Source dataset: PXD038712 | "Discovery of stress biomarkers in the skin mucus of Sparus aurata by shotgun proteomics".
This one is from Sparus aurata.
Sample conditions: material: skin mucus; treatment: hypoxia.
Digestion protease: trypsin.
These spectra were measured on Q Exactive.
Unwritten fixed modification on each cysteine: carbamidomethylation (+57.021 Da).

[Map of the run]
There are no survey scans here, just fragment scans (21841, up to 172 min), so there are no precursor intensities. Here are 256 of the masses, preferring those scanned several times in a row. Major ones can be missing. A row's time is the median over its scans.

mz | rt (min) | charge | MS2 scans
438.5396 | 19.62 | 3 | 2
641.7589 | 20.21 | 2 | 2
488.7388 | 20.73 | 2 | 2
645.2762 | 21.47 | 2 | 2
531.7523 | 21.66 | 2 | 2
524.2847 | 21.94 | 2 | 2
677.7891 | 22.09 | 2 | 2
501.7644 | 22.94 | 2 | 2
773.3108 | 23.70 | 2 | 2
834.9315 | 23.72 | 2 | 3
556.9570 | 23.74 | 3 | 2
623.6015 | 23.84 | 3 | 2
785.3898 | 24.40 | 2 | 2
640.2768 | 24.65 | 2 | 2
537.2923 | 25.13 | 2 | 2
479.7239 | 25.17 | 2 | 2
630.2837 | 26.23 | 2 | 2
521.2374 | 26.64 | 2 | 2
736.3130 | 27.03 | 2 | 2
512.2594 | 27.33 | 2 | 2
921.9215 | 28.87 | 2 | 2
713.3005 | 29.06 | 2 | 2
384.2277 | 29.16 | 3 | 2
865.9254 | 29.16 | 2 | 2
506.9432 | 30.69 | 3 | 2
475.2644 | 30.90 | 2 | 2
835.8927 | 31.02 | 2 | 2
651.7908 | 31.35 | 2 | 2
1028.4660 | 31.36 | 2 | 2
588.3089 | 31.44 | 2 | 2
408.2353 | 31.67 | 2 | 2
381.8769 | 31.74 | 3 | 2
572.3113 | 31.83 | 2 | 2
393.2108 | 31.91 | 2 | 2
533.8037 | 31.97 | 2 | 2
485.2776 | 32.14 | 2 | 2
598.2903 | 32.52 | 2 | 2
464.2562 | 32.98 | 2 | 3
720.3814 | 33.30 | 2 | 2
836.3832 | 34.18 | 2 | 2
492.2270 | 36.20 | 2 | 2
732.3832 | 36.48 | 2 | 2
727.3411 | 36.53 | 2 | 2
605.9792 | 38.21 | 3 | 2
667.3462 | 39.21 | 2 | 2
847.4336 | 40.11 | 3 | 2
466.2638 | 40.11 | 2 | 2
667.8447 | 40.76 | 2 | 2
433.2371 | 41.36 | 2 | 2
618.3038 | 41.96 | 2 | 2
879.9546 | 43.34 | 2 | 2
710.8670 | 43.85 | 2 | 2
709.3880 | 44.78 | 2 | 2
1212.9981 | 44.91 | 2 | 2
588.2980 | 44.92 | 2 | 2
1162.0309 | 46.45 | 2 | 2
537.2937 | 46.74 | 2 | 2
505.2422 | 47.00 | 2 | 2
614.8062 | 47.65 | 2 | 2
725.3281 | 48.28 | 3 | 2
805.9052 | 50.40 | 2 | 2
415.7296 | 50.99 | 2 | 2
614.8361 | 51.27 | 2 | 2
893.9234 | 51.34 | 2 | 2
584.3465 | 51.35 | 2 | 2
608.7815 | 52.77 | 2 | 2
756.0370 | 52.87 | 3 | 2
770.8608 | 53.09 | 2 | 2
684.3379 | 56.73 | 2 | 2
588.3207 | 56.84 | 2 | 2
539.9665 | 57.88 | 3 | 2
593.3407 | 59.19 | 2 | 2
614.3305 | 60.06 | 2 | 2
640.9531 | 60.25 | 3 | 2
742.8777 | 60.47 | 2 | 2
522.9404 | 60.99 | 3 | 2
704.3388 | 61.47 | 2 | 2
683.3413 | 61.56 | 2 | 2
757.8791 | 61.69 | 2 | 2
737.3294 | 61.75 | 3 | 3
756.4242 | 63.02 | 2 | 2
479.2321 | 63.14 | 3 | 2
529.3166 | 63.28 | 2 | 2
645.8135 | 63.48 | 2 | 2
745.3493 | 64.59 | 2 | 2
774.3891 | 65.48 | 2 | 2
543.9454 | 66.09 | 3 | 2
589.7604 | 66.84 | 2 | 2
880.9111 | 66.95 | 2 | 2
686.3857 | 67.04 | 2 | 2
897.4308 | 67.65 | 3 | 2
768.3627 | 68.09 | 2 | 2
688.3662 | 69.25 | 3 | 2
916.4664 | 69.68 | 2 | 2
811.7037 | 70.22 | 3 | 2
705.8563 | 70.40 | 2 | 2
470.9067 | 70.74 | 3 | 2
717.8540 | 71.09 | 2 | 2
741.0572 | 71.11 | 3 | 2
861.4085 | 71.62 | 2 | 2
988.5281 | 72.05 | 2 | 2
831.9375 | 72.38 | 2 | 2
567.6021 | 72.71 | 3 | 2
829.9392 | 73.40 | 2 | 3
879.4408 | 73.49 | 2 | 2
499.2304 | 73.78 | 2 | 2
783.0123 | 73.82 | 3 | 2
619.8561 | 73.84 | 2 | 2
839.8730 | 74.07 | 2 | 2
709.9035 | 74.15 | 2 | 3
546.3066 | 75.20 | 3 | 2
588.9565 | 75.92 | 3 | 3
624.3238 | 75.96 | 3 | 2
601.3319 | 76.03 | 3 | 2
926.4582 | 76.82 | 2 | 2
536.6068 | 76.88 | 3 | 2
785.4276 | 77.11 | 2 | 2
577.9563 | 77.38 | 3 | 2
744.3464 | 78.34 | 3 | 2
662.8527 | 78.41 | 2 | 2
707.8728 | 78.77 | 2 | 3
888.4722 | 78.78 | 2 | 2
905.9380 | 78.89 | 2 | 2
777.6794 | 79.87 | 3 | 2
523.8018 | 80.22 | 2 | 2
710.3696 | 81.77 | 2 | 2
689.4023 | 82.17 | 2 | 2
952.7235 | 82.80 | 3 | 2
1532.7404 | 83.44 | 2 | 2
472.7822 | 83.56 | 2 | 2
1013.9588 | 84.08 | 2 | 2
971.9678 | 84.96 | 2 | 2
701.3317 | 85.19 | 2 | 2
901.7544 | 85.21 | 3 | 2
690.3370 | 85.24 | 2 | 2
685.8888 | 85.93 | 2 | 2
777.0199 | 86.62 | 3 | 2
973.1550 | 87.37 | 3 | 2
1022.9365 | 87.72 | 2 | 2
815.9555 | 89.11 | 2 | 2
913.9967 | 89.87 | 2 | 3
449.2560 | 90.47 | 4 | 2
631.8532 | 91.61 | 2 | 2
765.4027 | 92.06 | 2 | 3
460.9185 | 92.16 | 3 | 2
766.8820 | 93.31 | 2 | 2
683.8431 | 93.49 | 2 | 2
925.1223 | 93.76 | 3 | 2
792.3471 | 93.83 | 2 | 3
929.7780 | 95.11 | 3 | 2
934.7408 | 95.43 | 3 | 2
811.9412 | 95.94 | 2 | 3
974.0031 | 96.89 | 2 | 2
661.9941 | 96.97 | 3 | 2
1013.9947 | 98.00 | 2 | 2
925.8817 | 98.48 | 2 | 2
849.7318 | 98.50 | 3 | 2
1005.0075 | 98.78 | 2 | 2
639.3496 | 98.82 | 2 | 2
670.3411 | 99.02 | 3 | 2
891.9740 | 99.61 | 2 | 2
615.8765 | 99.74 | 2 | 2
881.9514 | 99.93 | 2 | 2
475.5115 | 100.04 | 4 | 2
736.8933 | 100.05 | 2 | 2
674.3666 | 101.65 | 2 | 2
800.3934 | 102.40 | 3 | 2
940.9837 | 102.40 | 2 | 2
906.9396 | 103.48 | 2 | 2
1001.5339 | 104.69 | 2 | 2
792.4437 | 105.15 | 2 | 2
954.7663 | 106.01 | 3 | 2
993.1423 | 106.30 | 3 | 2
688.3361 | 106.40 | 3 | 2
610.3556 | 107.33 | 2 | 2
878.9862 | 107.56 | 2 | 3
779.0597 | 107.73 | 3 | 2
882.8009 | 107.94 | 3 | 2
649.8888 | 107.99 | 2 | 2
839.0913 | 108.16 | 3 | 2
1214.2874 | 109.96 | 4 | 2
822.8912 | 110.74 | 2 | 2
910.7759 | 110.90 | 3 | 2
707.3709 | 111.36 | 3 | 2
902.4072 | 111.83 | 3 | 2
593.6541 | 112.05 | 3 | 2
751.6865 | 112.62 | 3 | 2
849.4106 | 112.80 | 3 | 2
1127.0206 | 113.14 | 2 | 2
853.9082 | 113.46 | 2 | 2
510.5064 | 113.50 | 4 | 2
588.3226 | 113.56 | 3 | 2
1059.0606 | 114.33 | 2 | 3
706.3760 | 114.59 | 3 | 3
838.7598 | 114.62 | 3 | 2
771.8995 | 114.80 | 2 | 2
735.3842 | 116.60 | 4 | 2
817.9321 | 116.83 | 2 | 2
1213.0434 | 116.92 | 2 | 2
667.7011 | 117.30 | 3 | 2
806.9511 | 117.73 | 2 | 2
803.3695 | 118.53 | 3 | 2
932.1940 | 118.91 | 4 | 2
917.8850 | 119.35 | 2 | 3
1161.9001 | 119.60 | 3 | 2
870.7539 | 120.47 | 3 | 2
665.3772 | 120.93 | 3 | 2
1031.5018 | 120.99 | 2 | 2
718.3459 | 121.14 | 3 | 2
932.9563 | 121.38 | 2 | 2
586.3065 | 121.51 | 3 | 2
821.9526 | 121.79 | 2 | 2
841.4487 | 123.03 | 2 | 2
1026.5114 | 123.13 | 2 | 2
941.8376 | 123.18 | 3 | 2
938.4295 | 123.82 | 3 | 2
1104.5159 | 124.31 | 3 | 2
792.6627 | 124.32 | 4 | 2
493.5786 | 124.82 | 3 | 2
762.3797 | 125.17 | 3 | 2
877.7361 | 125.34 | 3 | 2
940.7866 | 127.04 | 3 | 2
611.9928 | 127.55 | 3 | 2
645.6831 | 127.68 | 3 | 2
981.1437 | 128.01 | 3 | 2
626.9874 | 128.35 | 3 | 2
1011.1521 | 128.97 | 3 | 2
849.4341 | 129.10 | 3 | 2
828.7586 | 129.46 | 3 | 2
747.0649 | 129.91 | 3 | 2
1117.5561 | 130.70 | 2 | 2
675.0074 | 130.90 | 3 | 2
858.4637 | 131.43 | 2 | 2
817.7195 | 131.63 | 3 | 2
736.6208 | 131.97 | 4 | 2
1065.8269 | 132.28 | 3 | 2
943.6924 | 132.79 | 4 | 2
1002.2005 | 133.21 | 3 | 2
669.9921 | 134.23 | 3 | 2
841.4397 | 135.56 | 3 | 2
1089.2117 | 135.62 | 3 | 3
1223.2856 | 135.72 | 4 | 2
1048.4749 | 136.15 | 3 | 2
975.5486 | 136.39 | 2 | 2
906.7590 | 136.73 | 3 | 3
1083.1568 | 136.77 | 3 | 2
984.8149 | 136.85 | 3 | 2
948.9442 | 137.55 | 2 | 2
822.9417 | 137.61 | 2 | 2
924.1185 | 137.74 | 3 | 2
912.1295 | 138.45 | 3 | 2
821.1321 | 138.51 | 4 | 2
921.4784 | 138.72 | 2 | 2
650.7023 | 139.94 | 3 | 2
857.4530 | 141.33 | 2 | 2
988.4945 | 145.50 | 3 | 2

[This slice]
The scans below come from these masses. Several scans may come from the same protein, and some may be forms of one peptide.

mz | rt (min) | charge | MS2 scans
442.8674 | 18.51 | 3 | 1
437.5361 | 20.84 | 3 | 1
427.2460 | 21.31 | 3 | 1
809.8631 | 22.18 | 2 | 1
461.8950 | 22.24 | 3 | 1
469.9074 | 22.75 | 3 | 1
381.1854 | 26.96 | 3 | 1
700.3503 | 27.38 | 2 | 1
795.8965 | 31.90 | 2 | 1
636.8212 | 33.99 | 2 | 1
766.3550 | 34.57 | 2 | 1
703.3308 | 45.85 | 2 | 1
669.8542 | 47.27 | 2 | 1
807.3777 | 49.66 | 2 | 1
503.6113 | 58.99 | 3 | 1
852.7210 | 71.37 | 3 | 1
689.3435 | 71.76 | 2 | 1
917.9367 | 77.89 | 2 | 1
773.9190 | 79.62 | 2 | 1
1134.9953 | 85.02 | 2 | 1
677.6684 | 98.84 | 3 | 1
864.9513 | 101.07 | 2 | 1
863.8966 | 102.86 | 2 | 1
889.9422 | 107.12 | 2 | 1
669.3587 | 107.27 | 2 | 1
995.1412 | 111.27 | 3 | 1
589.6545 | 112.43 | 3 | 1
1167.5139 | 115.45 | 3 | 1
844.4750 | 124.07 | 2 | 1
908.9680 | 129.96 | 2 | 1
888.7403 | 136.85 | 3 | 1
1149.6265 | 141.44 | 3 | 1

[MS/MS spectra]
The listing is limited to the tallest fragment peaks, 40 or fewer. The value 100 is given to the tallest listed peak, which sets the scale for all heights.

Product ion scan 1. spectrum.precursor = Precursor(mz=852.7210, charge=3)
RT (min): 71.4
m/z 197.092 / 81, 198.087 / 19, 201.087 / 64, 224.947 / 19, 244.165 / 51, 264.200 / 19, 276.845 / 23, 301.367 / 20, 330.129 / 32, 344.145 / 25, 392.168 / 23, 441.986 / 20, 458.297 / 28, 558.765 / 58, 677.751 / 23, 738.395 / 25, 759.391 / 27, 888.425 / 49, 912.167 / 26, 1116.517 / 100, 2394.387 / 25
Annotated peaks: 244.165 [y2 +PK]; 458.297 [y4 +IT]; 759.391 [y7 +GED]; 888.425 [y8 +E]; 1116.517 [y10 +PM]; 558.765 [y10²⁺]; 344.145 [b3 +(ac)-TAE]; 197.092 [b2-H2O]; 201.087 [internal AE]; 330.129 [internal AEE]
Proposed peptide: (ac)-TAEEQTSEGQHSIPMEGEDITPK, good
Source protein: peptidylprolyl isomerase (FKBP4, A0A671VQE1)

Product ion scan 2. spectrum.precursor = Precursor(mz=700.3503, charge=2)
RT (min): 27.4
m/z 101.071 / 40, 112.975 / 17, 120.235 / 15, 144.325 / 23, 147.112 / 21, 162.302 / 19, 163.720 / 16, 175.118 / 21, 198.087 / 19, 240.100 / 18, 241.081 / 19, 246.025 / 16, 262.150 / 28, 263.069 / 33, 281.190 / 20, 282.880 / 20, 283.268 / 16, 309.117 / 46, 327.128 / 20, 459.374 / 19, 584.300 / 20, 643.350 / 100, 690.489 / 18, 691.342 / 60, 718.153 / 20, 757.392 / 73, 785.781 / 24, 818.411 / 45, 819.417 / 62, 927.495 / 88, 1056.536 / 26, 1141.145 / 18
Annotated peaks: 175.118 [y1 +R]; 262.150 [y2 +S]; 643.350 [y6]; 757.392 [y7 +N]; 927.495 [y9 +GL]; 1056.536 [y10 +E]; 198.087 [b2-H2O]; 327.128 [b3-NH3]; 101.071 [a1]; 691.342 [precursor-H2O²⁺]
Proposed peptide: QSQEGLNPNAVSR, firm
Source protein: Zgc:100868 (A0A671XQY2)

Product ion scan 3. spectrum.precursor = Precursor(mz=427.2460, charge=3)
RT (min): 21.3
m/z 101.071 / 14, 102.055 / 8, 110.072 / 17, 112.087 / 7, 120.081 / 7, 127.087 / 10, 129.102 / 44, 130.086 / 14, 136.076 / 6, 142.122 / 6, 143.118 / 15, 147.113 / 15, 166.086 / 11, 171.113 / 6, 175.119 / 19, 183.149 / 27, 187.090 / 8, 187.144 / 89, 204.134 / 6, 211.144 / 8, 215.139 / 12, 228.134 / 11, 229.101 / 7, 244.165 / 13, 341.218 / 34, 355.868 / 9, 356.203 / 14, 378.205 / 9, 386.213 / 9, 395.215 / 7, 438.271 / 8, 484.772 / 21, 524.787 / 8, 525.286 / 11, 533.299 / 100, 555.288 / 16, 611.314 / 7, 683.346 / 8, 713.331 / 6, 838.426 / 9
Annotated peaks: 175.119 [y1 +R]; 386.213 [y3 +PN]; 484.772 [y8²⁺]; 533.299 [y9²⁺ +P]; 355.868 [y9³⁺]; 215.139 [b2 +TI]; 525.286 [y4-NH3]; 838.426 [y7-NH3]; 524.787 [y9-NH3²⁺]; 187.144 [a2]; 183.149 [internal IP-CO]; 211.144 [internal IP]; 228.134 [internal IN]; 356.203 [internal QAR]; 438.271 [internal IPIN]; 101.071 [imm. Q]; 112.087 [imm. R-NH3]
Proposed peptide: TIPINQARPNR, good
Source protein: 10-formyltetrahydrofolate dehydrogenase (ALDH1L2, A0A671WGF7)

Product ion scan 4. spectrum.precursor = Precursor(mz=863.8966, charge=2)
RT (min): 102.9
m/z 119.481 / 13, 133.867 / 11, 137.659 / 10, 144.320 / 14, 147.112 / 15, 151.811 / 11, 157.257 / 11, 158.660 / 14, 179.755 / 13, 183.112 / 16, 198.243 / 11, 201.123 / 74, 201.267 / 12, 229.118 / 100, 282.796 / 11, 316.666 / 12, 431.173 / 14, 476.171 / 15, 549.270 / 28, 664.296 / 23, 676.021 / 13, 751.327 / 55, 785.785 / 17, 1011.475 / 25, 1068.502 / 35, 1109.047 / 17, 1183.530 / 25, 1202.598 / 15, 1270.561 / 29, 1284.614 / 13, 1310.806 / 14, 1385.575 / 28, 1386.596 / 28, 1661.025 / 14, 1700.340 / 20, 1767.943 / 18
Annotated peaks: 147.112 [y1 +K]; 549.270 [y4 +CEL]; 664.296 [y5 +D]; 751.327 [y6 +S]; 1011.475 [y8 +FI]; 1068.502 [y9 +G]; 1183.530 [y10 +N(deam)]; 1270.561 [y11 +S]; 1385.575 [y12 +D]; 229.118 [b2 +ID]; 201.123 [a2]
Proposed peptide: IDIDSN(deam)GFISDCELK, firm
Source protein: Plastin-3 (PLS3, A0A671X3K8)

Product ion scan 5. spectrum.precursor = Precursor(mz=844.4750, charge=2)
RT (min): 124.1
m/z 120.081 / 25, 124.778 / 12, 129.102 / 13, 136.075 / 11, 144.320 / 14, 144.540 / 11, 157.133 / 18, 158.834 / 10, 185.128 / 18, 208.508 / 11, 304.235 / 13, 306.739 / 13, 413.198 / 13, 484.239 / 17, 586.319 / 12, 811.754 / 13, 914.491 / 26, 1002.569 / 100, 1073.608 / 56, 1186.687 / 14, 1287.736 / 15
Annotated peaks: 1002.569 [y9]; 1073.608 [y10 +A]; 1186.687 [y11 +I]; 1287.736 [y12 +T]; 185.128 [b2 +AL]; 484.239 [b5-H2O]; 157.133 [a2]; 120.081 [imm. F]
Proposed peptide: ALESTIAPIVVFASNR, good
Source protein: RuvB-like helicase (RUVBL1, A0A671W2D9)

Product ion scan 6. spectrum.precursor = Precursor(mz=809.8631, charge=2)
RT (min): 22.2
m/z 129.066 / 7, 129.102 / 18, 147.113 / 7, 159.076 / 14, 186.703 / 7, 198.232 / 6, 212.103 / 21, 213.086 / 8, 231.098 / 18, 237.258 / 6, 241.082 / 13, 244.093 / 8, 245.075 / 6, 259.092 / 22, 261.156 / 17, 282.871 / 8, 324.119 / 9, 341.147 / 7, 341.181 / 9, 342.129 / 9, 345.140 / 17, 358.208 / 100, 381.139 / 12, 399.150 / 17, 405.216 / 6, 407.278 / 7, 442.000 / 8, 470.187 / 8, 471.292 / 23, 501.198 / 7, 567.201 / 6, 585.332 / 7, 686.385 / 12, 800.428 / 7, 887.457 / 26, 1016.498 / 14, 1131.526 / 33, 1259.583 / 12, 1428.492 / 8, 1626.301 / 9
Annotated peaks: 147.113 [y1 +K]; 261.156 [y2 +N]; 358.208 [y3 +P]; 471.292 [y4 +L]; 585.332 [y5 +N]; 686.385 [y6 +T]; 800.428 [y7 +N]; 887.457 [y8 +S]; 1016.498 [y9 +E]; 1131.526 [y10 +D]; 1259.583 [y12 +GA]; 259.092 [b2 +EE]; 129.102 [y1-H2O]; 341.181 [y3-NH3]; 241.082 [b2-H2O]; 342.129 [b3-H2O]; 399.150 [b4-H2O]; 470.187 [b5-H2O]; 231.098 [a2]; 129.066 [internal GA]; 159.076 [internal TG]; 212.103 [internal PN]; 244.093 [internal GAD]; 245.075 [internal DE]; 345.140 [internal TGAD]
Proposed peptide: EETGADESNTNLPNK, firm
Source protein: Putative E3 ubiquitin-protein ligase UBR7 (ubr7, A0A671VVW6)

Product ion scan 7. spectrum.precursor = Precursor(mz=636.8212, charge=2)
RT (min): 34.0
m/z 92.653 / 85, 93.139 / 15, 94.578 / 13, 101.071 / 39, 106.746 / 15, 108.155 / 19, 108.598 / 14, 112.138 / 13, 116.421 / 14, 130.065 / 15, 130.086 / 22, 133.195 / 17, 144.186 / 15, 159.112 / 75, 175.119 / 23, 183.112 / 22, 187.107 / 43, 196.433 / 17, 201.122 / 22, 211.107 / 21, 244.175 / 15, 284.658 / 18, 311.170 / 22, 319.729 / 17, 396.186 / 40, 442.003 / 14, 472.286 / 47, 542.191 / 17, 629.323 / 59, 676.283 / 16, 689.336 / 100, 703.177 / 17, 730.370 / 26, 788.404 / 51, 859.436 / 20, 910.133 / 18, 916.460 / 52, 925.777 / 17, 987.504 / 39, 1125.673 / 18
Annotated peaks: 175.119 [y1 +R]; 472.286 [y4 +PSI]; 689.336 [y6 +GC]; 788.404 [y7 +V]; 859.436 [y8 +A]; 916.460 [y9 +G]; 211.107 [b2-H2O]; 396.186 [b4-H2O]; 201.122 [a2]; 101.071 [imm. Q]
Proposed peptide: EVQGAVGCPSIR, firm
Source protein: Probable E3 ubiquitin-protein ligase ARI5 (si:ch211-212k18.15, A0A671V2J0)

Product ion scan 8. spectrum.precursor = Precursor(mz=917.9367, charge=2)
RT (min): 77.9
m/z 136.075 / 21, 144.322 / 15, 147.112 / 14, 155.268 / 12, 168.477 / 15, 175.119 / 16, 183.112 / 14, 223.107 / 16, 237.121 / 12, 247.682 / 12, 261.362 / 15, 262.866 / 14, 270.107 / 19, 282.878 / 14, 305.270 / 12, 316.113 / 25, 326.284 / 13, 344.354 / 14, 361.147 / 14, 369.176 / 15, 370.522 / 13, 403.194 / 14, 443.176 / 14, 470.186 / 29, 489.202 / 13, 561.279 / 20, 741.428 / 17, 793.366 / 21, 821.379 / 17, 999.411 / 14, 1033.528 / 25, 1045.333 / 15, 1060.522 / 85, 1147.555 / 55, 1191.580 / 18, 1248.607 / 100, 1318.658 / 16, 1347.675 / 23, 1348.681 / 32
Annotated peaks: 175.119 [y1 +R]; 561.279 [y5]; 793.366 [y7 +TM]; 1060.522 [y10 +PAV]; 1147.555 [y11 +S]; 1248.607 [y12 +T]; 1347.675 [y13 +V]; 316.113 [b3 +AED]; 470.186 [b5-H2O]; 1348.681 [y13 iso1]
Proposed peptide: AEDATVTSPAVTMPTMGR, good
Source protein: Methylmalonate-semialdehyde/malonate-semialdehyde dehydrogenase [acylating], mitochondrial (ALDH6A1, A0A671YPH3)

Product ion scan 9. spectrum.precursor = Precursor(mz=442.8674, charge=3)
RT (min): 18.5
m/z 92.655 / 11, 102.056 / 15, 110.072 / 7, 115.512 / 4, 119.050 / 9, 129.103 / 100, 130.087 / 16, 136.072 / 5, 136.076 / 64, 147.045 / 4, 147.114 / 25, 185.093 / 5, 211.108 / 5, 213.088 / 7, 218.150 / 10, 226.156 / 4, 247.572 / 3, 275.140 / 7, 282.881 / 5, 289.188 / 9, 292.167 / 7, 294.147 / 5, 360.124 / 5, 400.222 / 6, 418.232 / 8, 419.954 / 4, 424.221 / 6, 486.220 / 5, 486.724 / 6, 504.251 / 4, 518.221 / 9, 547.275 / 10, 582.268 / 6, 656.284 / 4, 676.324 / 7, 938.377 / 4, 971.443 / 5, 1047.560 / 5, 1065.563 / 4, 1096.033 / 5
Annotated peaks: 147.114 [y1 +K]; 218.150 [y2 +A]; 289.188 [y3 +A]; 418.232 [y4 +E]; 547.275 [y5 +E]; 676.324 [y6 +E]; 938.377 [y8 +DM(ox)]; 518.221 [y9²⁺ +P]; 582.268 [y10²⁺ +K]; 292.167 [b2 +YK]; 504.251 [b4 +PD]; 129.103 [y1-H2O]; 130.087 [y1-NH3]; 400.222 [y4-H2O]; 486.220 [y9-CH4SO²⁺]; 275.140 [b2-NH3]; 185.093 [internal PD-CO]; 213.088 [internal PD]; 226.156 [internal KP]; 360.124 [internal PDM(ox)]; 102.056 [imm. E]; 136.076 [imm. Y]; 486.724 [y9-CH4SO²⁺ iso1]
Proposed peptide: YKPDM(ox)EEEAAK, firm
Source protein: Proteasome subunit beta (PSMB7, A0A671XMX3)

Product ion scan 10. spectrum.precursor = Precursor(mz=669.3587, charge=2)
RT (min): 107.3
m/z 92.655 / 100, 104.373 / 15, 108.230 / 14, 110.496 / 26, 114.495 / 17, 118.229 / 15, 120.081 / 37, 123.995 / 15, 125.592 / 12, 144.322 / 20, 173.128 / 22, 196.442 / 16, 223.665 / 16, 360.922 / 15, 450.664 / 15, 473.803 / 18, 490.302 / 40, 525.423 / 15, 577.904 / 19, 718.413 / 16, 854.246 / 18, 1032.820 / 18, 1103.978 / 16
Annotated peaks: 490.302 [y4]; 718.413 [y6 +EV]; 173.128 [a2]; 120.081 [imm. F]
Proposed peptide: SLFGNTEVPVFK, tentative
Source protein: Exocyst complex component 2 (EXOC2, A0A671VY31), if the peptide is right

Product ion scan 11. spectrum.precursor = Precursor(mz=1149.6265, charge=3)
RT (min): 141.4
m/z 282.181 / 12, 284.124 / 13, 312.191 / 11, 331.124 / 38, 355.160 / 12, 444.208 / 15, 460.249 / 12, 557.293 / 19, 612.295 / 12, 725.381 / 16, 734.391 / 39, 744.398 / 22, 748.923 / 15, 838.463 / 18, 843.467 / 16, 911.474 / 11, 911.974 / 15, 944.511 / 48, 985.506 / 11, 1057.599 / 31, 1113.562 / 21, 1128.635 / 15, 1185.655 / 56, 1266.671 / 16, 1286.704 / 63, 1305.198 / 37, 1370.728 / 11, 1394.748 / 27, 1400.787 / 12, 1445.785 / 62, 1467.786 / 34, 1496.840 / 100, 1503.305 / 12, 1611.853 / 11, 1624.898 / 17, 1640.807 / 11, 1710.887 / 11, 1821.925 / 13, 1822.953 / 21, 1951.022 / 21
Annotated peaks: 460.249 [y4]; 744.398 [y7 +NAV]; 843.467 [y8 +V]; 944.511 [y9 +T]; 1057.599 [y10 +I]; 1128.635 [y11 +A]; 1185.655 [y12 +G]; 1286.704 [y13 +T]; 1496.840 [y15 +PI]; 748.923 [y15²⁺]; 1624.898 [y16 +Q]; 1305.198 [y24²⁺]; 1445.785 [y27²⁺ +PAL]; 1503.305 [y28²⁺ +D]; 557.293 [b5]; 725.381 [b7 +PA]; 838.463 [b8 +L]; 1822.953 [b16]; 1951.022 [b17 +Q]; 282.181 [internal PAL]; 284.124 [internal DPA]; 312.191 [internal PIT]; 331.124 [internal SQD]; 444.208 [internal LSQD]
Proposed peptide: ILSQDPALPNDRLFEIQPITGAITVNAVGLDR, good
Source protein: Cadherin-1 (CDH1, A0A0E3DBY0)

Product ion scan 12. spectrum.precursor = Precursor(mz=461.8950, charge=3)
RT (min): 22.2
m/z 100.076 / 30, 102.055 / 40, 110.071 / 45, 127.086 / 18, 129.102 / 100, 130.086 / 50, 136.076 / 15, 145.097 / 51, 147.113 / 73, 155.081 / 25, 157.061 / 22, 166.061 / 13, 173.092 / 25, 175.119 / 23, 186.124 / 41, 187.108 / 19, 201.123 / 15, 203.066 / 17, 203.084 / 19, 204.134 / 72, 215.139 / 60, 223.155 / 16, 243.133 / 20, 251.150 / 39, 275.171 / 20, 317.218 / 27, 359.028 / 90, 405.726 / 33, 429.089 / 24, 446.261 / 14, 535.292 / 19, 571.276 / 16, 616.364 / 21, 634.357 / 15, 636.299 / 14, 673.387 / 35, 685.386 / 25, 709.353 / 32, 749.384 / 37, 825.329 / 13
Annotated peaks: 147.113 [y1 +K]; 204.134 [y2 +G]; 317.218 [y3 +L]; 446.261 [y4 +E]; 616.364 [y6 +AV]; 571.276 [y10²⁺]; 243.133 [b2 +LE]; 129.102 [y1-H2O]; 130.086 [y1-NH3]; 186.124 [y2-H2O]; 187.108 [y2-NH3]; 215.139 [a2]; 102.055 [imm. E]; 110.071 [imm. H]
Proposed peptide: LENCNHAVELGK, firm
Source protein: Plastin-3 (PLS3, A0A671X3K8)

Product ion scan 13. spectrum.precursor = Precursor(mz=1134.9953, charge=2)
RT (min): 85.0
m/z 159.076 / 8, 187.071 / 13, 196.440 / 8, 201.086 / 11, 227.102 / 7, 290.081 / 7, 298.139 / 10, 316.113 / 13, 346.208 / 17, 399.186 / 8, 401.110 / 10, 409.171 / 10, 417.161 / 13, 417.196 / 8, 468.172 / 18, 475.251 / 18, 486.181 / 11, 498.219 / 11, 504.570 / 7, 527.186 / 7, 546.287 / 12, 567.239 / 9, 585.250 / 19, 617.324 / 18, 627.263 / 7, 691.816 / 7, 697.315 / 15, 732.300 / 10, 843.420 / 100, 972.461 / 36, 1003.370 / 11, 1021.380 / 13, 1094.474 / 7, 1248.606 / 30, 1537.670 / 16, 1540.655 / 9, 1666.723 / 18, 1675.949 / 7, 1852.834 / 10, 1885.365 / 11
Annotated peaks: 346.208 [y3 +AQK]; 475.251 [y4 +E]; 546.287 [y5 +A]; 617.324 [y6 +A]; 843.420 [y8 +PE]; 972.461 [y9 +E]; 1248.606 [y11 +IY]; 1537.670 [y13 +CE]; 1666.723 [y14 +E]; 1852.834 [y16 +SV]; 187.071 [b2 +DA]; 316.113 [b3 +E]; 417.161 [b4 +T]; 732.300 [b7 +SVE]; 1021.380 [b9 +CE]; 486.181 [b5-H2O]; 585.250 [b6-H2O]; 1003.370 [b9-H2O]; 159.076 [a2]; 201.086 [internal AE]; 227.102 [internal EP]; 290.081 [internal EC]; 298.139 [internal PEA]; 417.196 [internal ETSV]; 498.219 [internal PEAAE]
Proposed peptide: DAETSVECEIYEPEAAEAQK, firm
Source protein: Fetuin B (LOC115591718, A0A671VS13)

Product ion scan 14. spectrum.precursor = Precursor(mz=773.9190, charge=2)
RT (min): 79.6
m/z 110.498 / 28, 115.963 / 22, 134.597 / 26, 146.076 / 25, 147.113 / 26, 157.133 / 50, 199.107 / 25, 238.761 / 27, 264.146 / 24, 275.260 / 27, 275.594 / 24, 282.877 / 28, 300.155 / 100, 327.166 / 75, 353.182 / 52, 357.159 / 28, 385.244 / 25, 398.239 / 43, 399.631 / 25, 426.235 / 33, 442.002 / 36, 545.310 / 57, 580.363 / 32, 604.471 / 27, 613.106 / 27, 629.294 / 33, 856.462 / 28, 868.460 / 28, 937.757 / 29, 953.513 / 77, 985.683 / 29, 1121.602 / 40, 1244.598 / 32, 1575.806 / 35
Annotated peaks: 147.113 [y1 +K]; 856.462 [y7]; 953.513 [y8 +P]; 1121.602 [y10 +PA]; 199.107 [b2 +TP]; 327.166 [b4 +AG]; 426.235 [b5 +V]; 398.239 [a5]
Proposed peptide: TPAGVPAPPEPLLCK, good
Source protein: RNA binding motif single stranded interacting protein 1 (RBMS1, A0A671YNI0)

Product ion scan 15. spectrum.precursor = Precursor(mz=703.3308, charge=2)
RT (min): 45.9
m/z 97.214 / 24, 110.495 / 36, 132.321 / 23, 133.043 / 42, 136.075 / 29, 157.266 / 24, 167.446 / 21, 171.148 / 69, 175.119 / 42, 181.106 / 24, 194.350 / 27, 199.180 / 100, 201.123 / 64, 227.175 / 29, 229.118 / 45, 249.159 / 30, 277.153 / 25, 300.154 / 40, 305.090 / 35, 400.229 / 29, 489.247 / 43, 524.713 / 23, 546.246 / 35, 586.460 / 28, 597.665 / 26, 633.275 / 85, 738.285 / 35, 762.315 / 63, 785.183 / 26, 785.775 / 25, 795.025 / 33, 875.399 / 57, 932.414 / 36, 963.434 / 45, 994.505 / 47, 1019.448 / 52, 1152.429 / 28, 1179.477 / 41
Annotated peaks: 175.119 [y1 +R]; 546.246 [y4 +PNC]; 633.275 [y5 +S]; 762.315 [y6 +E]; 875.399 [y7 +L]; 932.414 [y8 +G]; 1019.448 [y9 +S]; 1179.477 [y10 +C]; 227.175 [b2 +LL]; 199.180 [a2]; 300.154 [internal GLE]; 305.090 [internal CSG]; 133.043 [imm. C(cam)]
Proposed peptide: LLCSGLESPNCR, firm
Source protein: a variant or close relative of NACHT domain-containing protein (A0A671XAQ4)

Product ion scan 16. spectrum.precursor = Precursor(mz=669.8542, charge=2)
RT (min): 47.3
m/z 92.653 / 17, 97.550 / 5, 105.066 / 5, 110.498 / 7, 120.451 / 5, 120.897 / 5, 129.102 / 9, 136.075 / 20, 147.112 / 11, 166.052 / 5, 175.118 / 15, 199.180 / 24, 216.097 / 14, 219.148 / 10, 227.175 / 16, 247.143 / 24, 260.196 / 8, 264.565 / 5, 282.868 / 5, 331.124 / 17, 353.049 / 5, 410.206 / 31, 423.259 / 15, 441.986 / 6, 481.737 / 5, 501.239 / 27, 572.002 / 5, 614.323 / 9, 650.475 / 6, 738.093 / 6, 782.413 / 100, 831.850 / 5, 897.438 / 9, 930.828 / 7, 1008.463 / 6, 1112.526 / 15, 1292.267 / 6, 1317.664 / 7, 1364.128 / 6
Annotated peaks: 175.118 [y1 +R]; 501.239 [y4 +PND]; 614.323 [y5 +L]; 782.413 [y7 +PA]; 897.438 [y8 +D]; 1112.526 [y10 +SQ]; 227.175 [b2 +IL]; 1008.463 [y9-NH3]; 199.180 [a2]; 216.097 [internal SQ]; 331.124 [internal SQD]
Proposed peptide: ILSQDPALPNDR, firm
Source protein: Cadherin-1 (CDH1, A0A0E3DBY0)

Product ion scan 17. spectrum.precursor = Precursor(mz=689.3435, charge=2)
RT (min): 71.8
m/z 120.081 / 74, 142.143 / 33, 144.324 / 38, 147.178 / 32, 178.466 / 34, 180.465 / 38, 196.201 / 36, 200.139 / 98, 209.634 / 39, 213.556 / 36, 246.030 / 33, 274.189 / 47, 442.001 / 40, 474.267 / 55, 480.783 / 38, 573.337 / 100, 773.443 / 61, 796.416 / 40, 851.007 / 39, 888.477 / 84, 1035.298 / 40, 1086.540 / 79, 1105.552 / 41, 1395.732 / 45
Annotated peaks: no assignments
Proposed peptide: unidentified

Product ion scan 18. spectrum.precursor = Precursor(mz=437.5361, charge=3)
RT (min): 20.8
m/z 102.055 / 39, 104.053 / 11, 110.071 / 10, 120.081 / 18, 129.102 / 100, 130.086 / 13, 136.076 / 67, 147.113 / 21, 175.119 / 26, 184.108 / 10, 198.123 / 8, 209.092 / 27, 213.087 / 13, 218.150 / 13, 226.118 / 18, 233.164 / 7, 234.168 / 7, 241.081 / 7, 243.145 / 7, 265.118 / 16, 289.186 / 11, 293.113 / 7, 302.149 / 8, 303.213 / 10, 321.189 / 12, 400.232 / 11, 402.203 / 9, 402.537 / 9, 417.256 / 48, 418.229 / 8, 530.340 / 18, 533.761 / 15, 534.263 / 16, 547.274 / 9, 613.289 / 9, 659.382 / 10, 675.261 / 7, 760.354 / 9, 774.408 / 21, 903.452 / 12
Relative to scan 9, the neutral mass is about 15.99 Da lighter. Recurring here: that scan's y1, y2, y3, y4 and y5.
Annotated peaks: 147.113 [y1 +K]; 218.150 [y2 +A]; 289.186 [y3 +A]; 418.229 [y4 +E]; 547.274 [y5 +E]; 129.102 [y1-H2O]; 130.086 [y1-NH3]; 102.055 [imm. E]; 104.053 [imm. M]; 136.076 [imm. Y]
Proposed peptide: YKPDMEEEAAK, firm
Source protein: Proteasome subunit beta (PSMB7, A0A671XMX3)
Further peaks fit a co-eluting peptide: NKYEDEINKR (3+, m/z 436.89): 175.119 [y1]; 243.145 [b2]; 303.213 [y2]; 417.256 [y3]; 530.340 [y4]; 659.382 [y5]; 774.408 [y6]; 903.452 [y7]

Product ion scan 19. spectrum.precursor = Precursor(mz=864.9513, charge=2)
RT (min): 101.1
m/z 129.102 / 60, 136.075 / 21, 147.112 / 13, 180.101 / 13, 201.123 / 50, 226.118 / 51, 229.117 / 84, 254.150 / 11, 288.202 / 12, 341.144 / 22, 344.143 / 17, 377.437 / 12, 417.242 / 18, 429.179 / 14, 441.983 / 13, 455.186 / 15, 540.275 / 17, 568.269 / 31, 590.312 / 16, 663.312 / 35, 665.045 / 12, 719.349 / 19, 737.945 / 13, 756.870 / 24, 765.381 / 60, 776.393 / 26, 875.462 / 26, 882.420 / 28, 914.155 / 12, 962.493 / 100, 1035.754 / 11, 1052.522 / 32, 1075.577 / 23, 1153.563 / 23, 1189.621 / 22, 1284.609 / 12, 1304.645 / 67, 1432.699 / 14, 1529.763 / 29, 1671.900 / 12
Annotated peaks: 288.202 [y2 +IR]; 417.242 [y3 +E]; 663.312 [y5 +MD]; 776.393 [y6 +I]; 875.462 [y7 +V]; 962.493 [y8 +S]; 1075.577 [y9 +L]; 1189.621 [y10 +N]; 1304.645 [y11 +D]; 1432.699 [y12 +Q]; 1529.763 [y13 +P]; 765.381 [y13²⁺]; 540.275 [b5]; 756.870 [y13-NH3²⁺]; 590.312 [b11-H2O²⁺]; 201.123 [internal LS]; 226.118 [internal PQ]; 341.144 [internal PQD]; 455.186 [internal PQDN]; 568.269 [internal PQDNL]
Proposed peptide: AKPQDNLSVIMDEIR, firm
Source protein: Keratin 97 (LOC115578798, A0A671TRP5) (or a close relative)

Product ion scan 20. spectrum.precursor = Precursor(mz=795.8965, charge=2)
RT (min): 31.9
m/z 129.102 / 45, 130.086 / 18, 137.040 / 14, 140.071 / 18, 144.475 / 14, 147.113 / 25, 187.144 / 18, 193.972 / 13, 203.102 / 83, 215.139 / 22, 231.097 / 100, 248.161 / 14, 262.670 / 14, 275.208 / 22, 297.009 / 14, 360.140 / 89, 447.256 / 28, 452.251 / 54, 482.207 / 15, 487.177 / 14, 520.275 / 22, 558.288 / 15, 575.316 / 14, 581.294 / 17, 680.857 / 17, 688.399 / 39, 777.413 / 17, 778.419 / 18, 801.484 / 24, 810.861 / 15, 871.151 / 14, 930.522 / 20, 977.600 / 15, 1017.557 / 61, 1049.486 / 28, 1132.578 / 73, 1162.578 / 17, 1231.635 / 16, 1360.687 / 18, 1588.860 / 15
Annotated peaks: 147.113 [y1 +K]; 275.208 [y2 +K]; 447.256 [y4 +GD]; 575.316 [y5 +Q]; 688.399 [y6 +I]; 801.484 [y7 +I]; 930.522 [y8 +E]; 1017.557 [y9 +S]; 1132.578 [y10 +D]; 1360.687 [y12 +EV]; 680.857 [y12²⁺]; 231.097 [b2 +TE]; 360.140 [b3 +E]; 129.102 [y1-H2O]; 130.086 [y1-NH3]; 558.288 [y5-NH3]; 203.102 [a2]
Proposed peptide: TEEVDSEIIQGDKK, firm
Source protein: Keratin 97 (LOC115578798, A0A671TRP5) (or a close relative)

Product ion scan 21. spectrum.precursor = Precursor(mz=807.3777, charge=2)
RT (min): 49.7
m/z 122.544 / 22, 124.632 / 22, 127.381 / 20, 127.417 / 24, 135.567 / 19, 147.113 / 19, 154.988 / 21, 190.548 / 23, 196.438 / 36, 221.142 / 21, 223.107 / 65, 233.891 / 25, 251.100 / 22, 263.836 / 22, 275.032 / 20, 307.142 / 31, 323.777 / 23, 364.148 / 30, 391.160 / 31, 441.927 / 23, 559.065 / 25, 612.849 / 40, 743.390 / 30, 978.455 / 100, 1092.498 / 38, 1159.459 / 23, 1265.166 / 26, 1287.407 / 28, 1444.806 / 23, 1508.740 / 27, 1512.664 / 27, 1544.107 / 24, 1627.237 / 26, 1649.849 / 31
Annotated peaks: 147.113 [y1 +K]; 307.142 [y2 +C]; 978.455 [y9]; 1092.498 [y10 +N]; 251.100 [b2 +SY]; 391.160 [b4-H2O]; 223.107 [a2]
Proposed peptide: SYGTINPTDGSTICK, good
Source protein: 10-formyltetrahydrofolate dehydrogenase (ALDH1L2, A0A671WGF7)

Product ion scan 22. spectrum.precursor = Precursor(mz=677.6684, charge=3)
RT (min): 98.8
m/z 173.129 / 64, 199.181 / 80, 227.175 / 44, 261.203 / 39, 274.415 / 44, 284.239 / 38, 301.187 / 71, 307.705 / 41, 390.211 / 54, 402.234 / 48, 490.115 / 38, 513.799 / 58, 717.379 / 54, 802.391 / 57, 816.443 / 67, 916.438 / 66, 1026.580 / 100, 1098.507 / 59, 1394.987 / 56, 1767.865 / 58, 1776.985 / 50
Annotated peaks: no assignments
Proposed peptide: none found

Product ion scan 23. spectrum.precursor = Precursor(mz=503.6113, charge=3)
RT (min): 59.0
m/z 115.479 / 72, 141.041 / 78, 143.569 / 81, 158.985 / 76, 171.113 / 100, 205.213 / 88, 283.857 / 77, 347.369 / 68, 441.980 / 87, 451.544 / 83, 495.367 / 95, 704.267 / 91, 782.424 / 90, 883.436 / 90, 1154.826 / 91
Annotated peaks: 782.424 [y7]; 171.113 [b2 +LG]
Proposed peptide: LGAVDATVHQVVSGR, tentative
Source protein: Protein disulfide-isomerase A6 (PDIA6, A0A671WDS1), if the peptide is right

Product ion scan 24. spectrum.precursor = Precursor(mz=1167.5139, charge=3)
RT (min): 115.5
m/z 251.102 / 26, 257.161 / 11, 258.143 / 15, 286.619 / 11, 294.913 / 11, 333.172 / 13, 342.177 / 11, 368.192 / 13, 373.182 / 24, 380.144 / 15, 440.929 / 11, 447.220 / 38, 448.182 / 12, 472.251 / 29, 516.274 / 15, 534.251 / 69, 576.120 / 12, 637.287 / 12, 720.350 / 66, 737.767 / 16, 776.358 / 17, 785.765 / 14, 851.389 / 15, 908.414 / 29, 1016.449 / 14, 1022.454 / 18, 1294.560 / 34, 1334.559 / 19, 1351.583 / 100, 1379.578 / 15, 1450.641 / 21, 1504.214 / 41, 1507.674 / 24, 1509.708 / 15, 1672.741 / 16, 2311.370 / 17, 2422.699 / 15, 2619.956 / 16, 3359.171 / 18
Annotated peaks: 447.220 [y4]; 534.251 [y5 +S]; 720.350 [y7 +SV]; 851.389 [y8 +M]; 908.414 [y9 +G]; 1022.454 [y10 +N]; 1294.560 [y13 +GTN]; 1351.583 [y14 +G]; 1450.641 [y15 +V]; 1507.674 [y16 +G]; 373.182 [b3 +N(deam)TR]; 472.251 [b4 +V]; 258.143 [y2-H2O]; 1334.559 [y14-NH3]; 776.358 [b7-NH3]; 251.102 [internal SY]
Proposed peptide: N(deam)TRVSYASDGLDGMAGSFYGVGGTNNGMSVSGNEK, good
Source protein: Keratin 97 (LOC115578798, A0A671TRP5) (or a close relative)

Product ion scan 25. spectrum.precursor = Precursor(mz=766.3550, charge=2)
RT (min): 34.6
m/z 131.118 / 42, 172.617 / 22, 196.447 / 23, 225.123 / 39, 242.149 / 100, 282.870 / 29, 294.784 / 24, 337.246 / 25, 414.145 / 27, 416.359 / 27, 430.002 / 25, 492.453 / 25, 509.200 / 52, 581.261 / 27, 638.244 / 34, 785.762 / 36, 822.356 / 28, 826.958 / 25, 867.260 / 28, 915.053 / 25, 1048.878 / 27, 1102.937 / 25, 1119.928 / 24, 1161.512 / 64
Annotated peaks: 509.200 [y4]; 638.244 [y5 +E]; 822.356 [y7 +AL]; 1161.512 [y10 +PNQ]; 581.261 [y10²⁺]; 242.149 [b2 +LQ]; 225.123 [b2-NH3]
Proposed peptide: LQEPNQALESCDK, good
Source protein: peptidylprolyl isomerase (FKBP4, A0A671VQE1)

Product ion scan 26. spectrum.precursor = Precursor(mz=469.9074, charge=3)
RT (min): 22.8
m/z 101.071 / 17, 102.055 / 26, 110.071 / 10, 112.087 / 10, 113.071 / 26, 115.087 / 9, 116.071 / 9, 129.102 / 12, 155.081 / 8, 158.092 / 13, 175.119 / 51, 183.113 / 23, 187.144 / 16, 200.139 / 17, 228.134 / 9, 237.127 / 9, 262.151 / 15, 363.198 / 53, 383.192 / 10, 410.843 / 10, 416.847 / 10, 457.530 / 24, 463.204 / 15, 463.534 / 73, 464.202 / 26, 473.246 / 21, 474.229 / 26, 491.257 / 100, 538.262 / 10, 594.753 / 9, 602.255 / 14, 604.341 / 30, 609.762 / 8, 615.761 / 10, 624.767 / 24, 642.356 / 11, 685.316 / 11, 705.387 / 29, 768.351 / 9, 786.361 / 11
Annotated peaks: 175.119 [y1 +R]; 262.151 [y2 +S]; 363.198 [y3 +T]; 491.257 [y4 +Q]; 604.341 [y5 +L]; 705.387 [y6 +T]; 228.134 [b2 +QV]; 158.092 [y1-NH3]; 473.246 [y4-H2O]; 474.229 [y4-NH3]; 237.127 [y4-H2O²⁺]; 383.192 [b4-NH3]; 685.316 [b7-H2O]; 786.361 [b8-H2O]; 101.071 [a1]; 200.139 [a2]; 102.055 [imm. E]; 112.087 [imm. R-NH3]
Proposed peptide: QVATSSETLQTSR, firm
Source protein: Keratin 97 (LOC115578798, A0A671TRP5) (or a close relative)

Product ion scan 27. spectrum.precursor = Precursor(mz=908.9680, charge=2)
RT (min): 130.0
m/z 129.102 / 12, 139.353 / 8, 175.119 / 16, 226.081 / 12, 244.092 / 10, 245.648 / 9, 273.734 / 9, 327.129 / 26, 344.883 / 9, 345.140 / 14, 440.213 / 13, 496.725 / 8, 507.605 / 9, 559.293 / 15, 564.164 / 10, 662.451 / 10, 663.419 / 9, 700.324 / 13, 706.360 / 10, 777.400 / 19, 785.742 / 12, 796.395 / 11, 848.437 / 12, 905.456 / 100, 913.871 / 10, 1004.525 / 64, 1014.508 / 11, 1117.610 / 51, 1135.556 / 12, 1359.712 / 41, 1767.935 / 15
Annotated peaks: 175.119 [y1 +R]; 559.293 [y6]; 706.360 [y7 +F]; 777.400 [y8 +A]; 848.437 [y9 +A]; 905.456 [y10 +G]; 1004.525 [y11 +V]; 1117.610 [y12 +L]; 1359.712 [y14 +NQ]; 244.092 [b2 +EN]; 345.140 [b3 +T]; 700.324 [b6 +INQ]; 226.081 [b2-H2O]; 327.129 [b3-H2O]; 440.213 [b4-H2O]
Proposed peptide: ENTINQLVGAAFGAAGQR, fair; or ENTLNQLVGAAFGAAGQR, speculative
Source protein: Methylmalonate-semialdehyde/malonate-semialdehyde dehydrogenase [acylating], mitochondrial (ALDH6A1, A0A671YPH3)

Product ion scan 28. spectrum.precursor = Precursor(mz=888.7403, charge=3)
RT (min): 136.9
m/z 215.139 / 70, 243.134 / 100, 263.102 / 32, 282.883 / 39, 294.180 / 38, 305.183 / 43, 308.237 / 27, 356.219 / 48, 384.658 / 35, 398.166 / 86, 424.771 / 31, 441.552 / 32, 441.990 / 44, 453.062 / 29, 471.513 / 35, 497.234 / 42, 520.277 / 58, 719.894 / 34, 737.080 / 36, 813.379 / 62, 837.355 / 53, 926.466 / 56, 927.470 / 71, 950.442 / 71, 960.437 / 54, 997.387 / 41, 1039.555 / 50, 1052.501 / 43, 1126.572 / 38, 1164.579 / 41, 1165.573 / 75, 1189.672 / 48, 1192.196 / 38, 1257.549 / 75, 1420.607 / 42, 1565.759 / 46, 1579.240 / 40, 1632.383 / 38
Annotated peaks: 305.183 [y3 +SAK]; 813.379 [y7]; 926.466 [y8 +L]; 1039.555 [y9 +L]; 520.277 [y9²⁺]; 1126.572 [y10 +S]; 1052.501 [y19²⁺]; 960.437 [b9]
Proposed peptide: AVDFQEAQAYADDNSLLFMETSAK, good
Source protein: small monomeric GTPase (RAB5C, A0A671XSQ8)

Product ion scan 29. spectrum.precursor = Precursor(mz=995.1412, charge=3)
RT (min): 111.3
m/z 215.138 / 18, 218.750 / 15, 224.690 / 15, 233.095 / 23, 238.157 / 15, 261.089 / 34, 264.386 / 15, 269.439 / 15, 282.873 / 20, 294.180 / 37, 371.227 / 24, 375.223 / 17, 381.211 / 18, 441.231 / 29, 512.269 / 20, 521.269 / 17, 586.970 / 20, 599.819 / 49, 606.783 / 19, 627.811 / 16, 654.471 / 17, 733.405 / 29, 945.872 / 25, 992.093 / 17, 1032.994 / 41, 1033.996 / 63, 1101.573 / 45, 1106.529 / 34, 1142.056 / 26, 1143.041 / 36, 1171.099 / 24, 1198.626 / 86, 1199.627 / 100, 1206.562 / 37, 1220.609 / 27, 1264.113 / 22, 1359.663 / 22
Annotated peaks: no assignments
Proposed peptide: no peptide assigned

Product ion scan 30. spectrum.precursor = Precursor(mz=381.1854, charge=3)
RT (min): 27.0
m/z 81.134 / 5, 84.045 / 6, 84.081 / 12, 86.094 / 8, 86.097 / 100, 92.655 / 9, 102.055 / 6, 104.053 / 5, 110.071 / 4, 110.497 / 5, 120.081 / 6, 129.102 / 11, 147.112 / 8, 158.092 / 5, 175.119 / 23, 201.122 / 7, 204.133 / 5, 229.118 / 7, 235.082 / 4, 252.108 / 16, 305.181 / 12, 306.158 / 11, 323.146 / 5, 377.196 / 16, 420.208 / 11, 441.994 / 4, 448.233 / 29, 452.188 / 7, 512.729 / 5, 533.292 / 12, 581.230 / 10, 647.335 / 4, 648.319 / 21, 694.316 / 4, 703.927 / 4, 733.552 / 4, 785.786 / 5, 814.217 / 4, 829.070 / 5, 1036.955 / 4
Annotated peaks: 175.119 [y1 +R]; 306.158 [y2 +M]; 377.196 [y3 +A]; 448.233 [y4 +A]; 252.108 [b2 +NH]; 323.146 [b3 +A]; 452.188 [b4 +E]; 581.230 [b5 +E]; 694.316 [b6 +L]; 158.092 [y1-NH3]; 235.082 [b2-NH3]; 84.045 [imm. E-H2O]; 86.097 [imm. L/I]; 102.055 [imm. E]; 104.053 [imm. M]; 110.071 [imm. H]
Proposed peptide: NHAEELAAMR, firm
Source protein: Keratin 97 (LOC115578798, A0A671TRP5) (or a close relative)

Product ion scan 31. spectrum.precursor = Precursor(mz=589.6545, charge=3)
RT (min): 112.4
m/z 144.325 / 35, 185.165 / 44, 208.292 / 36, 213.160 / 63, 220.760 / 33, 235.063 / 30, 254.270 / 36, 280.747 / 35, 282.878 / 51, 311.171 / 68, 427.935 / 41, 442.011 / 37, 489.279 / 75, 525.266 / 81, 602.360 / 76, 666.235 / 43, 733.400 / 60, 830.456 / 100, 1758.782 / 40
Annotated peaks: 489.279 [b4]; 602.360 [b5 +L]
Proposed peptide: FLDLLDREYLSAGVR, tentative
Source protein: Actin filament-associated protein 1 (AFAP1, A0A671XL44), if the peptide is right

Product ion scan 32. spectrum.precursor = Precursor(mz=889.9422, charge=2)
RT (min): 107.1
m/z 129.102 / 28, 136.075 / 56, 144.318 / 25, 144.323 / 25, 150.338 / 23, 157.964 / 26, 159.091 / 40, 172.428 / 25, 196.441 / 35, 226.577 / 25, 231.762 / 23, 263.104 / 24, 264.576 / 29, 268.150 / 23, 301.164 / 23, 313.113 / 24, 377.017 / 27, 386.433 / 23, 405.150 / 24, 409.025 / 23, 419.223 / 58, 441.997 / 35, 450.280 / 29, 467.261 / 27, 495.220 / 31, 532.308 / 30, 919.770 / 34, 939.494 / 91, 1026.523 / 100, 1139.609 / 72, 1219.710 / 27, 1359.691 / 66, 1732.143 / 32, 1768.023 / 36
Annotated peaks: 419.223 [y4]; 532.308 [y5 +I]; 939.494 [y8 +PYF]; 1026.523 [y9 +S]; 1139.609 [y10 +I]; 263.104 [b2 +FD]; 129.102 [y1-H2O]; 495.220 [internal SPYF]; 136.075 [imm. Y]
Proposed peptide: FDRGYISPYFINSAK at M+1, fair
Source protein: 60 kDa heat shock protein, mitochondrial (HSPD1, A0A671YK64), if the peptide is right

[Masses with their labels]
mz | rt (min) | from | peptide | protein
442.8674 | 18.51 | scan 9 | YKPDM(ox)EEEAAK | PSMB7
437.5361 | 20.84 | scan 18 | YKPDMEEEAAK | PSMB7
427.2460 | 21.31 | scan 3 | TIPINQARPNR | ALDH1L2
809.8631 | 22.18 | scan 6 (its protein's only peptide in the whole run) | EETGADESNTNLPNK | ubr7 (rests on one peptide)
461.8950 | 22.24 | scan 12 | LENCNHAVELGK | PLS3
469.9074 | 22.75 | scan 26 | QVATSSETLQTSR | Keratin 97 (A0A671TRP5) (or a close relative)
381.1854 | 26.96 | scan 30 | NHAEELAAMR | Keratin 97 (A0A671TRP5) (or a close relative)
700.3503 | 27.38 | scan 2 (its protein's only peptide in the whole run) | QSQEGLNPNAVSR | Zgc:100868 (A0A671XQY2) (rests on one peptide)
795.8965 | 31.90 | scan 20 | TEEVDSEIIQGDKK | Keratin 97 (A0A671TRP5) (or a close relative)
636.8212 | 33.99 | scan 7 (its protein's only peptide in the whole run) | EVQGAVGCPSIR | si:ch211-212k18.15 (rests on one peptide)
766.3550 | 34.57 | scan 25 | LQEPNQALESCDK | FKBP4
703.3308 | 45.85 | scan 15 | LLCSGLESPNCR | a variant or close relative of NACHT domain-containing protein (A0A671XAQ4)
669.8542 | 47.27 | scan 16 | ILSQDPALPNDR | CDH1
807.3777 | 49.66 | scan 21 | SYGTINPTDGSTICK | ALDH1L2
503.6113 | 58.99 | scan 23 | LGAVDATVHQVVSGR (uncertain) | PDIA6, if the peptide is right
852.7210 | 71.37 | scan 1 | (ac)-TAEEQTSEGQHSIPMEGEDITPK | FKBP4
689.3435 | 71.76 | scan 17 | unknown | -
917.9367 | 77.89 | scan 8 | AEDATVTSPAVTMPTMGR | ALDH6A1
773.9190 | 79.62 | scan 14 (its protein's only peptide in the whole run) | TPAGVPAPPEPLLCK | RBMS1 (rests on one peptide)
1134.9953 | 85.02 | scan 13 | DAETSVECEIYEPEAAEAQK | Fetuin B (A0A671VS13)
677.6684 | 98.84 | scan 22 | unknown | -
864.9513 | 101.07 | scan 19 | AKPQDNLSVIMDEIR | Keratin 97 (A0A671TRP5) (or a close relative)
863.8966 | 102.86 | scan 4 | IDIDSN(deam)GFISDCELK | PLS3
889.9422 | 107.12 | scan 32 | FDRGYISPYFINSAK at M+1 (uncertain) | HSPD1, if the peptide is right
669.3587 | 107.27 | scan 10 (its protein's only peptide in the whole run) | SLFGNTEVPVFK (uncertain) | EXOC2, if the peptide is right (rests on one peptide)
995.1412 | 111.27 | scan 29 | unknown | -
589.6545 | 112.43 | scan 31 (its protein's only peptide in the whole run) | FLDLLDREYLSAGVR (only a guess) | AFAP1, if the peptide is right (rests on one peptide)
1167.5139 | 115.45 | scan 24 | N(deam)TRVSYASDGLDGMAGSFYGVGGTNNGMSVSGNEK | Keratin 97 (A0A671TRP5) (or a close relative)
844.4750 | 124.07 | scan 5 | ALESTIAPIVVFASNR | RUVBL1
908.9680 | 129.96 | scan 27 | ENTINQLVGAAFGAAGQR (I or L uncertain) | ALDH6A1
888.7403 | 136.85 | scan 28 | AVDFQEAQAYADDNSLLFMETSAK | RAB5C
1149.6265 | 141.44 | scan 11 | ILSQDPALPNDRLFEIQPITGAITVNAVGLDR | CDH1

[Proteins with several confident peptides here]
- Scans 1 and 25: 2 peptides of peptidylprolyl isomerase (FKBP4, A0A671VQE1). These scans cover residues 6-28 and 332-344 of its 455 residues.
- Scans 3 and 21: 2 peptides of 10-formyltetrahydrofolate dehydrogenase (ALDH1L2, A0A671WGF7). These scans cover residues 459-473 and 565-575 of its 923 residues.
- Scans 4 and 12: 2 peptides of Plastin-3 (PLS3, A0A671X3K8). These scans cover residues 24-38 and 456-467 of its 627 residues.
- Scans 8 and 27: 2 peptides of Methylmalonate-semialdehyde/malonate-semialdehyde dehydrogenase [acylating], mitochondrial (ALDH6A1, A0A671YPH3). These scans cover residues 289-306 and 508-525 of its 525 residues.
- Scans 11 and 16: 2 peptides of Cadherin-1 (CDH1, A0A0E3DBY0). These scans cover residues 327-358 of its 902 residues.
- Scans 19, 20, 24, 26 and 30: 5 peptides of Keratin 97 (LOC115578798, A0A671TRP5). These scans cover residues 35-69, 204-213, 227-241, 269-281 and 417-430 of its 430 residues.